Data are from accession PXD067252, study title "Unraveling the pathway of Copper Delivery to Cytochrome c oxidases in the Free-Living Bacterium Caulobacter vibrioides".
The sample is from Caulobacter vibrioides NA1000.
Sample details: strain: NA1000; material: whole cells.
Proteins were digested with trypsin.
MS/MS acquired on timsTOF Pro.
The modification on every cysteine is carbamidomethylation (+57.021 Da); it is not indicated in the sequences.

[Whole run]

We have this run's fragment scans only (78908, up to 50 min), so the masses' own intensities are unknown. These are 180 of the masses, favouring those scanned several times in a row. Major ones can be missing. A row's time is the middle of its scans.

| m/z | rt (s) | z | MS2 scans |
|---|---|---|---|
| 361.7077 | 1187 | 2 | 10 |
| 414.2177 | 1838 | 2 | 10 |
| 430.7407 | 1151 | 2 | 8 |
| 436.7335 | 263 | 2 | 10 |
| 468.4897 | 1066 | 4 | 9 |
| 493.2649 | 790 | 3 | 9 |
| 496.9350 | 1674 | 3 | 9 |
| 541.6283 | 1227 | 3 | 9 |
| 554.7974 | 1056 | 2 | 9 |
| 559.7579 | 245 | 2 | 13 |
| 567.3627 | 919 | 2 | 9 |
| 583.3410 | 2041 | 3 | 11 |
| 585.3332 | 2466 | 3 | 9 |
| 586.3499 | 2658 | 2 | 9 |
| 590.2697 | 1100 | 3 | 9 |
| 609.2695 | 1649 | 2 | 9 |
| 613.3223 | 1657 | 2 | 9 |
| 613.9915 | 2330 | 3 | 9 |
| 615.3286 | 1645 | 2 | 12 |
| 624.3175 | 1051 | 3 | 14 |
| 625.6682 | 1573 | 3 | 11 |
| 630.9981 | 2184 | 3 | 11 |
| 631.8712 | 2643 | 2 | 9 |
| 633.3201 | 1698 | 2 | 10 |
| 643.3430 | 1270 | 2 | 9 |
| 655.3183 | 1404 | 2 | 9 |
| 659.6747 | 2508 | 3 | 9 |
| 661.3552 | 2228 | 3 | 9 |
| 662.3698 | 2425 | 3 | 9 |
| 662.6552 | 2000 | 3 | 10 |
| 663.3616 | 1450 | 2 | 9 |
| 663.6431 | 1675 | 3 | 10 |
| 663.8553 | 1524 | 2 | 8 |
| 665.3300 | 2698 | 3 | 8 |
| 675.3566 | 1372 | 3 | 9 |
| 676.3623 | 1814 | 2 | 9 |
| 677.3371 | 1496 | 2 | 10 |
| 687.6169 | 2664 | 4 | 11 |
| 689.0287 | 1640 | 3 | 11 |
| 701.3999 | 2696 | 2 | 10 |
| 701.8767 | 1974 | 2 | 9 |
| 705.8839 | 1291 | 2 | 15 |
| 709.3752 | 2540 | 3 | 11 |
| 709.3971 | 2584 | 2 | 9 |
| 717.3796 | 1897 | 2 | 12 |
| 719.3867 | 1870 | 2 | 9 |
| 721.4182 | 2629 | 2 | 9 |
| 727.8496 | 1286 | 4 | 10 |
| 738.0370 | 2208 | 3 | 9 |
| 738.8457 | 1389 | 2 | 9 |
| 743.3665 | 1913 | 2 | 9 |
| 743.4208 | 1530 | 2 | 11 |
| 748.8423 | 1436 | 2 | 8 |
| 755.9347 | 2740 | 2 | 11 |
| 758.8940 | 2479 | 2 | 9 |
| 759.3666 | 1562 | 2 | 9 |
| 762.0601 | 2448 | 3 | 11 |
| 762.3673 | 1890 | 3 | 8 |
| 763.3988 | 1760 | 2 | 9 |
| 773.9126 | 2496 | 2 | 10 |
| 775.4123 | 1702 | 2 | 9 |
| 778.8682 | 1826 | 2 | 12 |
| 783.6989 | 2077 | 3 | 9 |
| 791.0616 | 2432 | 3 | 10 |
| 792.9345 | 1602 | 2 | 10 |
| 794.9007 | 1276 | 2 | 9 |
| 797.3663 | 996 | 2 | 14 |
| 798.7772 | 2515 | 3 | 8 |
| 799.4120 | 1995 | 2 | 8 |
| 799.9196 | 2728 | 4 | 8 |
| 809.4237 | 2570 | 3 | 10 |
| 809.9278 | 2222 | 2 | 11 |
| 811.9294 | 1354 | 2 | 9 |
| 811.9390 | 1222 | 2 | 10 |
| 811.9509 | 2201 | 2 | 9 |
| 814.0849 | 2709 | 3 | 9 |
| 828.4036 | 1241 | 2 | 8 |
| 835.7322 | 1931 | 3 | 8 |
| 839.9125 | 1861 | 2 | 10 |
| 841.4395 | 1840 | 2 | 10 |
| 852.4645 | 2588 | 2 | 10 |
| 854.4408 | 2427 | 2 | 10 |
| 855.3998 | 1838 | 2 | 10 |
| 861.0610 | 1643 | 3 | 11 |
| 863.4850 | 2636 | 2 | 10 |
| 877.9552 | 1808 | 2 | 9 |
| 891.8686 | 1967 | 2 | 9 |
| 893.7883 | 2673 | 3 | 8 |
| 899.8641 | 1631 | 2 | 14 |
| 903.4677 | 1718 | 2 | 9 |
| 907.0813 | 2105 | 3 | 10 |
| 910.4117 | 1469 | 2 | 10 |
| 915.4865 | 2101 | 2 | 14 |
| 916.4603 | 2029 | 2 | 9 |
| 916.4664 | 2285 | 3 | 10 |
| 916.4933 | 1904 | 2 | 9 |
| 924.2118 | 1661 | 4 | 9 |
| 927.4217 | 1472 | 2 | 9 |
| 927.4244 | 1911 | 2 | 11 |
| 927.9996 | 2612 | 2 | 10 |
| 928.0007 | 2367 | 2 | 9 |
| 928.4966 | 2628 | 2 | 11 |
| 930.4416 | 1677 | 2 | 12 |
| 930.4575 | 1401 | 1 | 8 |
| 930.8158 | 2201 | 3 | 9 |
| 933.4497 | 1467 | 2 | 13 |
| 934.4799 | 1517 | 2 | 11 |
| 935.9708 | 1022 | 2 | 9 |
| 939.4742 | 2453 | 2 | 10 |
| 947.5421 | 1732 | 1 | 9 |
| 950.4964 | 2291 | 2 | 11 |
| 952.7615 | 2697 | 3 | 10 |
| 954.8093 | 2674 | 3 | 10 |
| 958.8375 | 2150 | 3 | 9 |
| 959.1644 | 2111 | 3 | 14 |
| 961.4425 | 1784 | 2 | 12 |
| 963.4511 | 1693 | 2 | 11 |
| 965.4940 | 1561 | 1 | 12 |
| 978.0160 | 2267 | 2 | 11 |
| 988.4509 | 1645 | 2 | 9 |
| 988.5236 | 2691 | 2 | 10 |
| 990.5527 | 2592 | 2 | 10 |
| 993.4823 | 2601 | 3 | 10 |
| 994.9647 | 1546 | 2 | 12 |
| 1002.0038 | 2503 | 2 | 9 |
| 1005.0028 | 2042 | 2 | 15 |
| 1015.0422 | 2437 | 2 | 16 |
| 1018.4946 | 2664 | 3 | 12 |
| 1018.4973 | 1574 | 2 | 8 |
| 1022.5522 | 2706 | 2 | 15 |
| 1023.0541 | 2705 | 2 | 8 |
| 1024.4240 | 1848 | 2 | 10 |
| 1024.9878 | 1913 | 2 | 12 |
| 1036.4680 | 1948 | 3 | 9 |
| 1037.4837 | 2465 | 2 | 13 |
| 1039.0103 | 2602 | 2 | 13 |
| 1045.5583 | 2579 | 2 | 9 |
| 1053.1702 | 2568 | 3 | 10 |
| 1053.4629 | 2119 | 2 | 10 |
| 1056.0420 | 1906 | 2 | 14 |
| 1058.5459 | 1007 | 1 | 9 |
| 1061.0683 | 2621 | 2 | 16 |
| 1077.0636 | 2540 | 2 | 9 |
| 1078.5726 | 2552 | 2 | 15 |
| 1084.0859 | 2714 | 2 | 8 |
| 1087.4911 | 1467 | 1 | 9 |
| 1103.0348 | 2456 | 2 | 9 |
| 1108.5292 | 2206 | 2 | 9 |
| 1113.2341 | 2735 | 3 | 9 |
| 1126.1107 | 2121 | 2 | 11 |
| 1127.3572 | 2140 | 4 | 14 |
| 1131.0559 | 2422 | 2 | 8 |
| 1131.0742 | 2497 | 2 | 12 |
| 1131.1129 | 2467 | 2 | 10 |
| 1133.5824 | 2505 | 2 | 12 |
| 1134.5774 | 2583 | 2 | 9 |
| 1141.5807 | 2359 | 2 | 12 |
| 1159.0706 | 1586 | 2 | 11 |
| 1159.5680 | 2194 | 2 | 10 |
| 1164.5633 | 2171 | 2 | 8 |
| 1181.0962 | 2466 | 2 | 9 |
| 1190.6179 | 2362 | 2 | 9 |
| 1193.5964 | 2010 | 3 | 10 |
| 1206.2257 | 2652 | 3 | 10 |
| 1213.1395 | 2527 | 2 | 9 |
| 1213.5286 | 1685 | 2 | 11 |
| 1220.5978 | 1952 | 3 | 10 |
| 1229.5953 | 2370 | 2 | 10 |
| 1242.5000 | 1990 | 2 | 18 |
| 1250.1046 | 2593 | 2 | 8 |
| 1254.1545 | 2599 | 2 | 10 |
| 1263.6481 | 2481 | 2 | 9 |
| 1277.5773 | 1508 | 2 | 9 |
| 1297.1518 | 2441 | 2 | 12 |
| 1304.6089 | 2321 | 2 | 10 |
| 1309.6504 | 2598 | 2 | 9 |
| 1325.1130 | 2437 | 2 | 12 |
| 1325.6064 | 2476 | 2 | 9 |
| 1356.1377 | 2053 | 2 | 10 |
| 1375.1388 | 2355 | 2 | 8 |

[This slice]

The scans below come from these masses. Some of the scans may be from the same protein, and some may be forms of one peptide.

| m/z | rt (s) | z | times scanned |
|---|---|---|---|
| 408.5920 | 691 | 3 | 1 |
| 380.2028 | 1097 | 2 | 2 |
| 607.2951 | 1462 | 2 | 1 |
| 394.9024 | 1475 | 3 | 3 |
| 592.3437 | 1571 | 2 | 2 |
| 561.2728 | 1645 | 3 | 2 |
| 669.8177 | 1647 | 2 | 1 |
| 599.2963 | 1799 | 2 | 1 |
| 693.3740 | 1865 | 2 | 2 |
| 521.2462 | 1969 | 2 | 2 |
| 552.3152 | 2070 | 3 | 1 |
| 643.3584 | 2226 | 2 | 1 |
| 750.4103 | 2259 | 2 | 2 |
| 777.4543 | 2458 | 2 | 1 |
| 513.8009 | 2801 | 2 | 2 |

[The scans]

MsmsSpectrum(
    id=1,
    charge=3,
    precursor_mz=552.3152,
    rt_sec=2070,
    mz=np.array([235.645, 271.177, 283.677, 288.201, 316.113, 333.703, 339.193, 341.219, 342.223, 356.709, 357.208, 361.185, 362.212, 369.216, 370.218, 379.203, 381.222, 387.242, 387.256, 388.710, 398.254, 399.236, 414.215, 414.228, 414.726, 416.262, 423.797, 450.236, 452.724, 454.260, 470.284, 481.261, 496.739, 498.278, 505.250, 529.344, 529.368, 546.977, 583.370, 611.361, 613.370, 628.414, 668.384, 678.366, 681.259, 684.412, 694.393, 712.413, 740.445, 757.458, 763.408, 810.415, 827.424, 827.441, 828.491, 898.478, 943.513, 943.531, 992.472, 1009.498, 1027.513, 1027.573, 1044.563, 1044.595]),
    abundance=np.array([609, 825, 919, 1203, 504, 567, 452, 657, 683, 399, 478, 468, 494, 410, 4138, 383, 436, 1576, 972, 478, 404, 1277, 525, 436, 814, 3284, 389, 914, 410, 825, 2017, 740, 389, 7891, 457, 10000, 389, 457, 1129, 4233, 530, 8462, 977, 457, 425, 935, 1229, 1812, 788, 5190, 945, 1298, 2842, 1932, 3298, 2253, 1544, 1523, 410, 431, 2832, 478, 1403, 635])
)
Leading candidate: RVNQLTDAEVLQIR 99%
Peak labels: 288.201 (y_2) | 416.262 (y_3) | 529.344 (y_4) | 628.414 (y_5) | 757.458 (y_6) | 828.491 (y_7) | 943.513 (y_8) | 1044.563 (y_9) | 370.218 (b_3) | 498.278 (b_4) | 611.361 (b_5) | 712.413 (b_6) | 356.709 (b_6^2) | 827.441 (b_7) | 414.228 (b_7^2) | 898.478 (b_8) | 1027.513 (b_9) | 271.177 (y_2-NH3) | 398.254 (y_3-H2O) | 399.236 (y_3-NH3) | 481.261 (b_4-NH3) | 694.393 (b_6-H2O) | 810.415 (b_7-NH3) | 1009.498 (b_9-H2O) | 505.250 (b_9-H2O^2) | 342.223 (a_3) | 470.284 (a_4) | 583.370 (a_5) | 684.412 (a_6) | 316.113 (int(DAE)) | 341.219 (int(VLQ))

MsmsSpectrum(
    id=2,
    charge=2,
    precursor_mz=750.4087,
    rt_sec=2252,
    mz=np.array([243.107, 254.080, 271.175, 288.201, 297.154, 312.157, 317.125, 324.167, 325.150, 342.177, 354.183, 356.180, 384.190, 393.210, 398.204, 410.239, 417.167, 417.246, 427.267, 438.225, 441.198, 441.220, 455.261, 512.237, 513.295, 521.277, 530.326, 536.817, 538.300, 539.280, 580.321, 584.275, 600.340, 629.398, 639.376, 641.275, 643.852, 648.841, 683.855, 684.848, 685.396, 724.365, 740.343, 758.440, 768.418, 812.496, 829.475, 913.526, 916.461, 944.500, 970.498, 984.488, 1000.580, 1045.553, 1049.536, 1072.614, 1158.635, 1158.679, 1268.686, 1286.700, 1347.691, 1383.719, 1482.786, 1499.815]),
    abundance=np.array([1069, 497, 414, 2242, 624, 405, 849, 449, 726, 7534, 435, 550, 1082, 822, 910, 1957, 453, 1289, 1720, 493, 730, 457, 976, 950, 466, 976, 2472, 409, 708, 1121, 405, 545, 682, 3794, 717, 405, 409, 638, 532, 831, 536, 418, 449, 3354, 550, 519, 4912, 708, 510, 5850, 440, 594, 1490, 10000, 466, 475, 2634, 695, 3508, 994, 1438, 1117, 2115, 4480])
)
Leading candidate: VNQLTDAEVLQ[+0.9840]IR 99%
Peak labels: 288.201 (y_2) | 417.246 (y_3) | 530.326 (y_4) | 629.398 (y_5) | 758.440 (y_6) | 829.475 (y_7) | 944.500 (y_8) | 1045.553 (y_9) | 1158.635 (y_10) | 1286.700 (y_11) | 643.852 (y_11^2) | 342.177 (b_3) | 455.261 (b_4) | 271.175 (y_2-NH3) | 1268.686 (y_11-H2O) | 1383.719 (y_12-NH3) | 324.167 (b_3-H2O) | 325.150 (b_3-NH3) | 538.300 (b_5-H2O) | 539.280 (b_5-NH3) | 724.365 (b_7-H2O) | 427.267 (a_4) | 1499.815 (precursor) | 243.107 (int(NQ))

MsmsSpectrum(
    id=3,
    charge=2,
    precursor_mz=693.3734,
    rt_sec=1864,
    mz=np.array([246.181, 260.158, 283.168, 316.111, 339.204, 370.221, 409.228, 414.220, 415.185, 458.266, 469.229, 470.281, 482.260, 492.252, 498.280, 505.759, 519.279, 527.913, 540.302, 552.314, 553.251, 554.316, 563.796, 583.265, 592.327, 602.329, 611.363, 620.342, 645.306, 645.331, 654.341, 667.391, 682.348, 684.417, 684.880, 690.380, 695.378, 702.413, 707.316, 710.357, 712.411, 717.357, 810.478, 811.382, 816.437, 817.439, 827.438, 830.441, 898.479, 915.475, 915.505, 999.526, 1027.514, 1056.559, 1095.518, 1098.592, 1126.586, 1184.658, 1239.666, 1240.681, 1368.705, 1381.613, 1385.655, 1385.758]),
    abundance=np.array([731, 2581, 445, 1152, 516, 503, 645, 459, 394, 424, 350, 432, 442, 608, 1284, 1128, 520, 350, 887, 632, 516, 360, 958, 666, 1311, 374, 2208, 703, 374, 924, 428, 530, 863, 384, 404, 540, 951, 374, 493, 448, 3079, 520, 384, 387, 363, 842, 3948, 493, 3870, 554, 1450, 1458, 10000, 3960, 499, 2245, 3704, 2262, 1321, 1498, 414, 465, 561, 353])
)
Compared with scan 1, the neutral mass is about 269.19 Da lighter. Recurring here: that scan's b_3, b_4, b_5, b_6, b_7, b_7^2, b_8 and b_9. Shifted by that mass: scan 1's y_4 to 260.158 (y_2 here).
Leading candidate: RVNQLTDAEVLQ 99%
Peak labels: 260.158 (y_2) | 370.221 (b_3) | 498.280 (b_4) | 611.363 (b_5) | 712.411 (b_6) | 827.438 (b_7) | 414.220 (b_7^2) | 898.479 (b_8) | 1027.514 (b_9) | 1126.586 (b_10) | 563.796 (b_10^2) | 1239.666 (b_11) | 620.342 (b_11^2) | 695.378 (b_6-NH3) | 470.281 (a_4) | 684.417 (a_6) | 999.526 (a_9) | 1098.592 (a_10) | 415.185 (int(DAEV))

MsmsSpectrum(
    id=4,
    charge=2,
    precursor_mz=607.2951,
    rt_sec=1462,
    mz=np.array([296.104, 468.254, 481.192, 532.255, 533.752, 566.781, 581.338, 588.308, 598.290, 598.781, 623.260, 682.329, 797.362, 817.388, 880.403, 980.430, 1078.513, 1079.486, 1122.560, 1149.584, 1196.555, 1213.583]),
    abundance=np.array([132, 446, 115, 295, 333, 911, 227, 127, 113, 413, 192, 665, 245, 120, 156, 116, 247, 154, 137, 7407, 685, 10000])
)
Leading candidate: RLM[+15.9949]DLACYR 90%
Peak labels: 682.329 (y_5) | 797.362 (y_6) | 532.255 (b_4) | 481.192 (y_3-NH3) | 880.403 (y_7-CH4SO) | 468.254 (b_4-CH4SO) | 581.338 (b_5-CH4SO) | 598.290 (precursor-H2O^2) | 598.781 (precursor-NH3^2) | 1213.583 (precursor)

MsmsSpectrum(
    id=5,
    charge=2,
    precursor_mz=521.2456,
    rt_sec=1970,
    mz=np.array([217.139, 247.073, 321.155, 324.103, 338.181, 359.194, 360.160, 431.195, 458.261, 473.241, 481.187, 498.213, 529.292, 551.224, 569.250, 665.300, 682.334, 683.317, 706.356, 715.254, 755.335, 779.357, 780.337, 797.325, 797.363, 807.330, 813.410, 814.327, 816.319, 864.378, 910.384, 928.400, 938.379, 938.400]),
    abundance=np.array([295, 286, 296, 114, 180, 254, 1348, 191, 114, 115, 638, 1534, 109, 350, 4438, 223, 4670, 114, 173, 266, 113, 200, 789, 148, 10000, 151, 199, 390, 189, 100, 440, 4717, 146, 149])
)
Compared with scan 4, this peptide measures about 172.10 Da lighter. Recurring here: that scan's y_5 and y_6. Shifted by that mass: that scan's b_4 to 360.160 (b_3 here).
Leading candidate: LMDLACYR 99%
Peak labels: 338.181 (y_2) | 498.213 (y_3) | 569.250 (y_4) | 682.334 (y_5) | 797.363 (y_6) | 928.400 (y_7) | 360.160 (b_3) | 473.241 (b_4) | 321.155 (y_2-NH3) | 481.187 (y_3-NH3) | 665.300 (y_5-NH3) | 779.357 (y_6-H2O) | 780.337 (y_6-NH3) | 910.384 (y_7-H2O) | 217.139 (a_2) | 247.073 (int(MD)) | 324.103 (int(CY)) | 431.195 (int(MDLA))

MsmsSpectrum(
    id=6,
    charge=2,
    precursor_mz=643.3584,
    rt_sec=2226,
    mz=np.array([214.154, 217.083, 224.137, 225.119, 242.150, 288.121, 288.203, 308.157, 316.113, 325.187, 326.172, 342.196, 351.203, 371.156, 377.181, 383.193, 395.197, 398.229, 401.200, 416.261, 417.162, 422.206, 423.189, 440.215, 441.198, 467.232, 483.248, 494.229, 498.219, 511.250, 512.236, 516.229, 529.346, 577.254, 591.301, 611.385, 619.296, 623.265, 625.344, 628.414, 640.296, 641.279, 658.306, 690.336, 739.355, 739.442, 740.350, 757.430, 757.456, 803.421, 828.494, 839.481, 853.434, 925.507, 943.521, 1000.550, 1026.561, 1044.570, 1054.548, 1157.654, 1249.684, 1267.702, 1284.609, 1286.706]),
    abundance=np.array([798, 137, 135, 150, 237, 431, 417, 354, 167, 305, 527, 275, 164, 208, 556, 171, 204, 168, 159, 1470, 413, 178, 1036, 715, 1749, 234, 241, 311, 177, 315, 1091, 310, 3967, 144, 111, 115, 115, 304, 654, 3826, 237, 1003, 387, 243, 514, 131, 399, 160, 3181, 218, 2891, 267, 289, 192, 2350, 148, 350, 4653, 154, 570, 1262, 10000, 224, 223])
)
Relative to scan 1, this peptide measures about 369.22 Da lighter. Shared peaks include that scan's y_2, y_3, y_4, y_5, y_6, y_7, y_8 and y_9. Moved by the same mass: scan 1's b_9 to 658.306 (b_6 here).
Leading candidate: QLTDAEVLQIR 99%
Peak labels: 288.203 (y_2) | 416.261 (y_3) | 529.346 (y_4) | 628.414 (y_5) | 757.456 (y_6) | 828.494 (y_7) | 943.521 (y_8) | 1044.570 (y_9) | 1157.654 (y_10) | 242.150 (b_2) | 658.306 (b_6) | 611.385 (y_5-NH3) | 739.442 (y_6-H2O) | 925.507 (y_8-H2O) | 1026.561 (y_9-H2O) | 224.137 (b_2-H2O) | 325.187 (b_3-H2O) | 326.172 (b_3-NH3) | 440.215 (b_4-H2O) | 441.198 (b_4-NH3) | 511.250 (b_5-H2O) | 512.236 (b_5-NH3) | 640.296 (b_6-H2O) | 641.279 (b_6-NH3) | 739.355 (b_7-H2O) | 740.350 (b_7-NH3) | 853.434 (b_8-NH3) | 214.154 (a_2) | 217.083 (int(TD)) | 288.121 (int(TDA)) | 316.113 (int(DAE)) | 401.200 (int(LTDA)) | 417.162 (int(TDAE))

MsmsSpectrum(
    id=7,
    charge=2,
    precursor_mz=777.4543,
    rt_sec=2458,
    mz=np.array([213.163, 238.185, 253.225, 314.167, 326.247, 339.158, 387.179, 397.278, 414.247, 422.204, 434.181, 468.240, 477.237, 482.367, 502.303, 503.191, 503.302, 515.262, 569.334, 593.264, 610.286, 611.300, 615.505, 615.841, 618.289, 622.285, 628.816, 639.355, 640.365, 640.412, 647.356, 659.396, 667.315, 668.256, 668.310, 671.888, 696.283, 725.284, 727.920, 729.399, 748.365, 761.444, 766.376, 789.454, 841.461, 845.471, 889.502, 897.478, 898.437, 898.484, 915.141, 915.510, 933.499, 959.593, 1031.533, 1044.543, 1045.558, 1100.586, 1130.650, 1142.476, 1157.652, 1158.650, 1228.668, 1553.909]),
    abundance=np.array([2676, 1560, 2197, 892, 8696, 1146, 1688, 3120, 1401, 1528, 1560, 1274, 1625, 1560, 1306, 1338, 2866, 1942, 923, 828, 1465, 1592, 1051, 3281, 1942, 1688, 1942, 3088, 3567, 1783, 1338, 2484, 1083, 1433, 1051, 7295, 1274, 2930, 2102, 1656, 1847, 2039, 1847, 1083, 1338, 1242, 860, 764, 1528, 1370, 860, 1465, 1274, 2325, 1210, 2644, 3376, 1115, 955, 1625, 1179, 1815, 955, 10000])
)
Leading candidate: VLIALQ[+0.9840]YIHGIGQK 99%
Peak labels: 502.303 (y_5) | 639.355 (y_6) | 915.510 (y_8) | 1044.543 (y_9) | 1157.652 (y_10) | 1228.668 (y_11) | 727.920 (y_13^2) | 213.163 (b_2) | 326.247 (b_3) | 397.278 (b_4) | 640.365 (b_12^2) | 898.484 (y_8-NH3) | 1553.909 (precursor) | 477.237 (int(ALQ[+0.9840]Y))

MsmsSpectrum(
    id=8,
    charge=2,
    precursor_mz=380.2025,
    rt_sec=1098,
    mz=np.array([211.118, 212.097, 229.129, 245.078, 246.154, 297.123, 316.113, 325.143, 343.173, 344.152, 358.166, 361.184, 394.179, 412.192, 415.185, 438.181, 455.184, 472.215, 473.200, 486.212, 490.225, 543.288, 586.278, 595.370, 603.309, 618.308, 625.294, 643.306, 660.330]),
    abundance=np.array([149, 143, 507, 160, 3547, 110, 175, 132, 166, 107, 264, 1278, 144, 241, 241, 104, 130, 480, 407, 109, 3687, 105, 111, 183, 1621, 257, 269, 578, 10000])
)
Leading candidate: VGIEDAR 99%
Peak labels: 246.154 (y_2) | 361.184 (y_3) | 490.225 (y_4) | 603.309 (y_5) | 660.330 (y_6) | 229.129 (y_2-NH3) | 343.173 (y_3-H2O) | 344.152 (y_3-NH3) | 472.215 (y_4-H2O) | 473.200 (y_4-NH3) | 586.278 (y_5-NH3) | 643.306 (y_6-NH3) | 245.078 (int(ED)) | 316.113 (int(EDA))

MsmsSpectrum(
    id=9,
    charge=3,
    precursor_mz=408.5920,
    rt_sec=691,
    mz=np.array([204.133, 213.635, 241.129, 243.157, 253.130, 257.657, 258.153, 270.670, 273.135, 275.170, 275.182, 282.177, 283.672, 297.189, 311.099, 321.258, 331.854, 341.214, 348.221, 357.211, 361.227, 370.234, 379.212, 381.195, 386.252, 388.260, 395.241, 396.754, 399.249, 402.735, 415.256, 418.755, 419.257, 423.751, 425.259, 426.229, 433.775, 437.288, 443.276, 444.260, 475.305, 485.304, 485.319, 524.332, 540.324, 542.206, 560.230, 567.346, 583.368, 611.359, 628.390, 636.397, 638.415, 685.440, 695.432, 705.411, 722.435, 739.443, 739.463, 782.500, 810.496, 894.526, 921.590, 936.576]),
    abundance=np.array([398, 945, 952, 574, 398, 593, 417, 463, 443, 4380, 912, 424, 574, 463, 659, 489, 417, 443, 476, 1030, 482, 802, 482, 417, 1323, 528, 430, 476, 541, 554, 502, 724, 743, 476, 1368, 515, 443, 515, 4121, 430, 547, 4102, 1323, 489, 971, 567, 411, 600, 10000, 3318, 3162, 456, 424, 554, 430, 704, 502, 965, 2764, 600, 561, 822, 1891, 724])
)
Leading candidate: TRKGPAKPIAGK 99%
Peak labels: 204.133 (y_2) | 275.170 (y_3) | 388.260 (y_4) | 485.304 (y_5) | 243.157 (y_5^2) | 258.153 (b_2) | 386.252 (b_3) | 443.276 (b_4) | 540.324 (b_5) | 270.670 (b_5^2) | 611.359 (b_6) | 739.463 (b_7) | 370.234 (b_7^2) | 418.755 (b_8^2) | 475.305 (b_9^2) | 241.129 (b_2-NH3) | 425.259 (b_4-H2O) | 722.435 (b_7-NH3) | 361.227 (b_7-H2O^2) | 583.368 (a_6) | 297.189 (int(PAK)) | 419.257 (b_8^2 M+1)

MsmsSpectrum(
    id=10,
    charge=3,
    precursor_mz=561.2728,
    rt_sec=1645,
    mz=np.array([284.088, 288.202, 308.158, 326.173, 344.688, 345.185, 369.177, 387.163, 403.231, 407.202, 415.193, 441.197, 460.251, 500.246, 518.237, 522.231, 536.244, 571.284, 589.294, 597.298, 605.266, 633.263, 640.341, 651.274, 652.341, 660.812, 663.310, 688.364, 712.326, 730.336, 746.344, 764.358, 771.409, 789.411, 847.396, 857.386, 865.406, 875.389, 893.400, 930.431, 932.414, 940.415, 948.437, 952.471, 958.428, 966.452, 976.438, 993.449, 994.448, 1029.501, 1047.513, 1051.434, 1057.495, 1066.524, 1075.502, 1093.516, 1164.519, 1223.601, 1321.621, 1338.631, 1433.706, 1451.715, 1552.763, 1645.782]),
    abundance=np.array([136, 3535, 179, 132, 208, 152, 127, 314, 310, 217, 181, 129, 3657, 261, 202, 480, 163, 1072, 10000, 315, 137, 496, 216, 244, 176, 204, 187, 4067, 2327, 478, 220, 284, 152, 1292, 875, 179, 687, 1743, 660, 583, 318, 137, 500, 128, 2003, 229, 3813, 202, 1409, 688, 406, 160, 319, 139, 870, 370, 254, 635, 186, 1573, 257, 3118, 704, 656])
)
Leading candidate: ETIDRDYTVEGDLR 99%
Peak labels: 288.202 (y_2) | 403.231 (y_3) | 460.251 (y_4) | 589.294 (y_5) | 688.364 (y_6) | 344.688 (y_6^2) | 789.411 (y_7) | 952.471 (y_8) | 1223.601 (y_10) | 1338.631 (y_11) | 1451.715 (y_12) | 1552.763 (y_13) | 308.158 (b_5^2) | 730.336 (b_6) | 893.400 (b_7) | 994.448 (b_8) | 1093.516 (b_9) | 571.284 (y_5-H2O) | 660.812 (y_11-H2O^2) | 1433.706 (y_12-H2O) | 326.173 (b_3-H2O) | 441.197 (b_4-H2O) | 597.298 (b_5-H2O) | 712.326 (b_6-H2O) | 875.389 (b_7-H2O) | 976.438 (b_8-H2O) | 1075.502 (b_9-H2O) | 865.406 (a_7) | 966.452 (a_8) | 387.163 (int(DRD)) | 500.246 (int(IDRD)) | 536.244 (int(RDYT))

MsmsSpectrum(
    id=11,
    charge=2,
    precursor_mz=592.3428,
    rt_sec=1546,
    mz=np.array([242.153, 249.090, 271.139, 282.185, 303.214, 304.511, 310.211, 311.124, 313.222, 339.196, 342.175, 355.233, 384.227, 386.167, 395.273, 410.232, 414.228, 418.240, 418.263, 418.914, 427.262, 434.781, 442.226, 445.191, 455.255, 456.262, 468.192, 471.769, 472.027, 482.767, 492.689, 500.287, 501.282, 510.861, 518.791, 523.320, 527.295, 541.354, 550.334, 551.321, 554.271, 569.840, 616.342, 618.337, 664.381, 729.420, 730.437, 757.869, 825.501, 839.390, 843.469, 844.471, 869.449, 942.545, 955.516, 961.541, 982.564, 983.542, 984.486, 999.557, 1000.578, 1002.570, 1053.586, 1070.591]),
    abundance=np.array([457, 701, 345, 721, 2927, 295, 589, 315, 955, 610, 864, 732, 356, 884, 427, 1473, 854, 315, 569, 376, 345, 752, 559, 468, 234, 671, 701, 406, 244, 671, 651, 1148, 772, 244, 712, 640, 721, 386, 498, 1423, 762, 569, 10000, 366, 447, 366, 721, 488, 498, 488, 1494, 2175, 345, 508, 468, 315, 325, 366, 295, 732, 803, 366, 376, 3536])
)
Leading candidate: IAGVNIPTN[+0.9840]KR 99%
Peak labels: 303.214 (y_2) | 418.240 (y_3) | 616.342 (y_5) | 729.420 (y_6) | 843.469 (y_7) | 942.545 (y_8) | 471.769 (y_8^2) | 999.557 (y_9) | 500.287 (y_9^2) | 1070.591 (y_10) | 242.153 (b_3) | 455.255 (b_5) | 501.282 (y_4-H2O) | 1053.586 (y_10-NH3) | 527.295 (y_10-NH3^2) | 550.334 (b_6-H2O) | 551.321 (b_6-NH3) | 271.139 (int(GVN)) | 342.175 (int(AGVN)) | 442.226 (int(PTN[+0.9840]K))

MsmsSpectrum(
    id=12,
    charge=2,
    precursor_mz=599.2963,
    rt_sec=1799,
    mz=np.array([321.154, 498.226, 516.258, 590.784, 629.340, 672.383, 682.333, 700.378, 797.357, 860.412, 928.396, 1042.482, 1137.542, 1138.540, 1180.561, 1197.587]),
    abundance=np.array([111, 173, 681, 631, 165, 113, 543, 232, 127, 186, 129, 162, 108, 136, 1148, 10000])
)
Relative to scan 4, this peptide measures about 16.00 Da lighter. The peaks in common include that scan's y_5 and y_6. Moved by the same mass: scan 4's b_4 to 516.258.
Leading candidate: RLMDLACYR 99%
Peak labels: 682.333 (y_5) | 797.357 (y_6) | 928.396 (y_7) | 516.258 (b_4) | 629.340 (b_5) | 700.378 (b_6) | 860.412 (b_7) | 321.154 (y_2-NH3) | 672.383 (a_6) | 590.784 (precursor-NH3^2) | 1197.587 (precursor)

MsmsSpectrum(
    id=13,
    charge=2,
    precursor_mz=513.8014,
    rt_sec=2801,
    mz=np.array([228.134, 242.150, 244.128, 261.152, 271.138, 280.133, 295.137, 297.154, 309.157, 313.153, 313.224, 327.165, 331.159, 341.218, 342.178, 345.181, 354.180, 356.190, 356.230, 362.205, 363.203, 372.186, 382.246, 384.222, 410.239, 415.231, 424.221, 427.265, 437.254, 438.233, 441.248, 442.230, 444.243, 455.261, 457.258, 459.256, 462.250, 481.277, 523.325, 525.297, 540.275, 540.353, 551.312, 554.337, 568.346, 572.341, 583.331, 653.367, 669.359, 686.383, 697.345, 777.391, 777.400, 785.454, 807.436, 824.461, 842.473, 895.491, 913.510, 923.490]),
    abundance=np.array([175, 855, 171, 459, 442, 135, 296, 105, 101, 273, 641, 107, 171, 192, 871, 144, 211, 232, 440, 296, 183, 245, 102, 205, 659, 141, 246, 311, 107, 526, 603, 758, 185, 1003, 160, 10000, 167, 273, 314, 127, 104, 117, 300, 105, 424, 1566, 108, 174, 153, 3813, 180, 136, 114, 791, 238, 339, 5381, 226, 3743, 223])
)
Relative to scan 11, the neutral mass is about 157.08 Da lighter. Shared peaks include scan 11's b_3 and b_5. Moved by the same mass: that scan's y_5 to 459.256 (y_4 here), y_6 to 572.341 (y_5 here), y_7 to 686.383 (y_6 here), y_8 to 785.454 (y_7 here), y_9 to 842.473 (y_8 here).
Leading candidate: IAGVNIPTNK 99%
Peak labels: 362.205 (y_3) | 459.256 (y_4) | 572.341 (y_5) | 686.383 (y_6) | 785.454 (y_7) | 842.473 (y_8) | 913.510 (y_9) | 457.258 (y_9^2) | 242.150 (b_3) | 341.218 (b_4) | 455.261 (b_5) | 568.346 (b_6) | 244.128 (y_2-NH3) | 345.181 (y_3-NH3) | 441.248 (y_4-H2O) | 442.230 (y_4-NH3) | 669.359 (y_6-NH3) | 384.222 (y_7-H2O^2) | 824.461 (y_8-H2O) | 895.491 (y_9-H2O) | 437.254 (b_5-H2O) | 438.233 (b_5-NH3) | 313.224 (a_4) | 427.265 (a_5) | 540.353 (a_6) | 228.134 (int(NI)) | 271.138 (int(GVN)) | 313.153 (int(PTN)) | 342.178 (int(AGVN))

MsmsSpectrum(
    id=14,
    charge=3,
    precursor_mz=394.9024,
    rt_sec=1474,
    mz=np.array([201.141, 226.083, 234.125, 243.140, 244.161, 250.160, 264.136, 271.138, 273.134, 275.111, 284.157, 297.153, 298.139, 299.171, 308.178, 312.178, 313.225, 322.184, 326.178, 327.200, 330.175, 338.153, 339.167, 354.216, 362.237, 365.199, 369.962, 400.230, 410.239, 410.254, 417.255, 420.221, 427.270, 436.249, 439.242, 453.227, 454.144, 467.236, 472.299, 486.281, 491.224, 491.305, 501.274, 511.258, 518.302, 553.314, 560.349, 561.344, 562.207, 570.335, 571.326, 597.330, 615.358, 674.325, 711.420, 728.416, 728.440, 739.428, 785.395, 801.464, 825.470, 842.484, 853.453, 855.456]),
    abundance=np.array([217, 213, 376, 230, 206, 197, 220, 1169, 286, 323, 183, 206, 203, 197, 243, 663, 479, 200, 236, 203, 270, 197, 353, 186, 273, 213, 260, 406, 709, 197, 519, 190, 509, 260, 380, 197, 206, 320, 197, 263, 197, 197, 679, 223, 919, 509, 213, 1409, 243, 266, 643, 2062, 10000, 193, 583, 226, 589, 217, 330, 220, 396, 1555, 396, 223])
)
Compared with scan 11, this peptide measures about 0.99 Da lighter. Moved by the same mass: scan 11's y_3 to 417.255, y_5 to 615.358, y_6 to 728.440, y_7 to 842.484.
Leading candidate: IAGVNIPTNKR 99%
Peak labels: 417.255 (y_3) | 518.302 (y_4) | 615.358 (y_5) | 308.178 (y_5^2) | 728.440 (y_6) | 842.484 (y_7) | 400.230 (y_3-NH3) | 501.274 (y_4-NH3) | 299.171 (y_5-H2O^2) | 711.420 (y_6-NH3) | 825.470 (y_7-NH3) | 271.138 (int(GVN)) | 327.200 (int(VNI))

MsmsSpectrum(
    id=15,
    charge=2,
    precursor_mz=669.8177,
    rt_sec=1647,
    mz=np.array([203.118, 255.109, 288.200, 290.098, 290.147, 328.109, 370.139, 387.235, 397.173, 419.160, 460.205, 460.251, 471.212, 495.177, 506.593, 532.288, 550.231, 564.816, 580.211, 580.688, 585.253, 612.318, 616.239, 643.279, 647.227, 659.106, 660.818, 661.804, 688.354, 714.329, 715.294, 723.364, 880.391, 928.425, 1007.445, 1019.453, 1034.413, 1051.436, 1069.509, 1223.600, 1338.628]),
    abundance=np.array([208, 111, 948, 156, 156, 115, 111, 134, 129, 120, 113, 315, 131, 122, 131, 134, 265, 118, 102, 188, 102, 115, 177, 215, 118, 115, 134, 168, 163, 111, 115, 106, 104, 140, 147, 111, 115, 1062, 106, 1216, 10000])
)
Compared with scan 10, this peptide measures about 343.18 Da lighter. Shared peaks include scan 10's y_2, y_4, y_6 and y_10. Shifted by that mass: scan 10's b_7 to 550.231 (b_4 here).
Leading candidate: DRDYTVEGDLR 99%
Peak labels: 288.200 (y_2) | 460.251 (y_4) | 688.354 (y_6) | 1223.600 (y_10) | 550.231 (b_4) | 1051.436 (b_9) | 255.109 (b_2-NH3) | 370.139 (b_3-NH3) | 1034.413 (b_9-NH3) | 660.818 (precursor-H2O^2) | 1338.628 (precursor)

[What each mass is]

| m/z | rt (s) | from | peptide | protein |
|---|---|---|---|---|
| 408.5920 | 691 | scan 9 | TRKGPAKPIAGK | rpsM |
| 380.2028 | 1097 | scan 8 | VGIEDAR | rpsM |
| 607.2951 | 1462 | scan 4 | RLM[+15.9949]DLACYR | rpsM |
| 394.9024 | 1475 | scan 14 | IAGVNIPTNKR | rpsM |
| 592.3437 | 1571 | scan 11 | IAGVNIPTN[+0.9840]KR | rpsM |
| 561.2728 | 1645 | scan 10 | ETIDRDYTVEGDLR | rpsM |
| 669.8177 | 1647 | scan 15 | DRDYTVEGDLR | rpsM |
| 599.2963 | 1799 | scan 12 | RLMDLACYR | rpsM |
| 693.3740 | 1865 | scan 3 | RVNQLTDAEVLQ | rpsM |
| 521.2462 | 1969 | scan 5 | LMDLACYR | rpsM |
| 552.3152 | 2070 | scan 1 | RVNQLTDAEVLQIR | rpsM |
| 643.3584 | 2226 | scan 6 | QLTDAEVLQIR | rpsM |
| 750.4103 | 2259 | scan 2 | VNQLTDAEVLQ[+0.9840]IR | rpsM |
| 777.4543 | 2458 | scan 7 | VLIALQ[+0.9840]YIHGIGQK | rpsM |
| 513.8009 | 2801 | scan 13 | IAGVNIPTNK | rpsM |

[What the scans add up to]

- Scans 1, 2, 3, 4, 5, 6, 7, 8, 9, 10, 11, 12, 13, 14 and 15: 13 peptides of Small ribosomal subunit protein uS13 (rpsM, B8H4F6). These scans cover residues 4-28, 37-71, 80-88 and 109-120 of its 122 residues.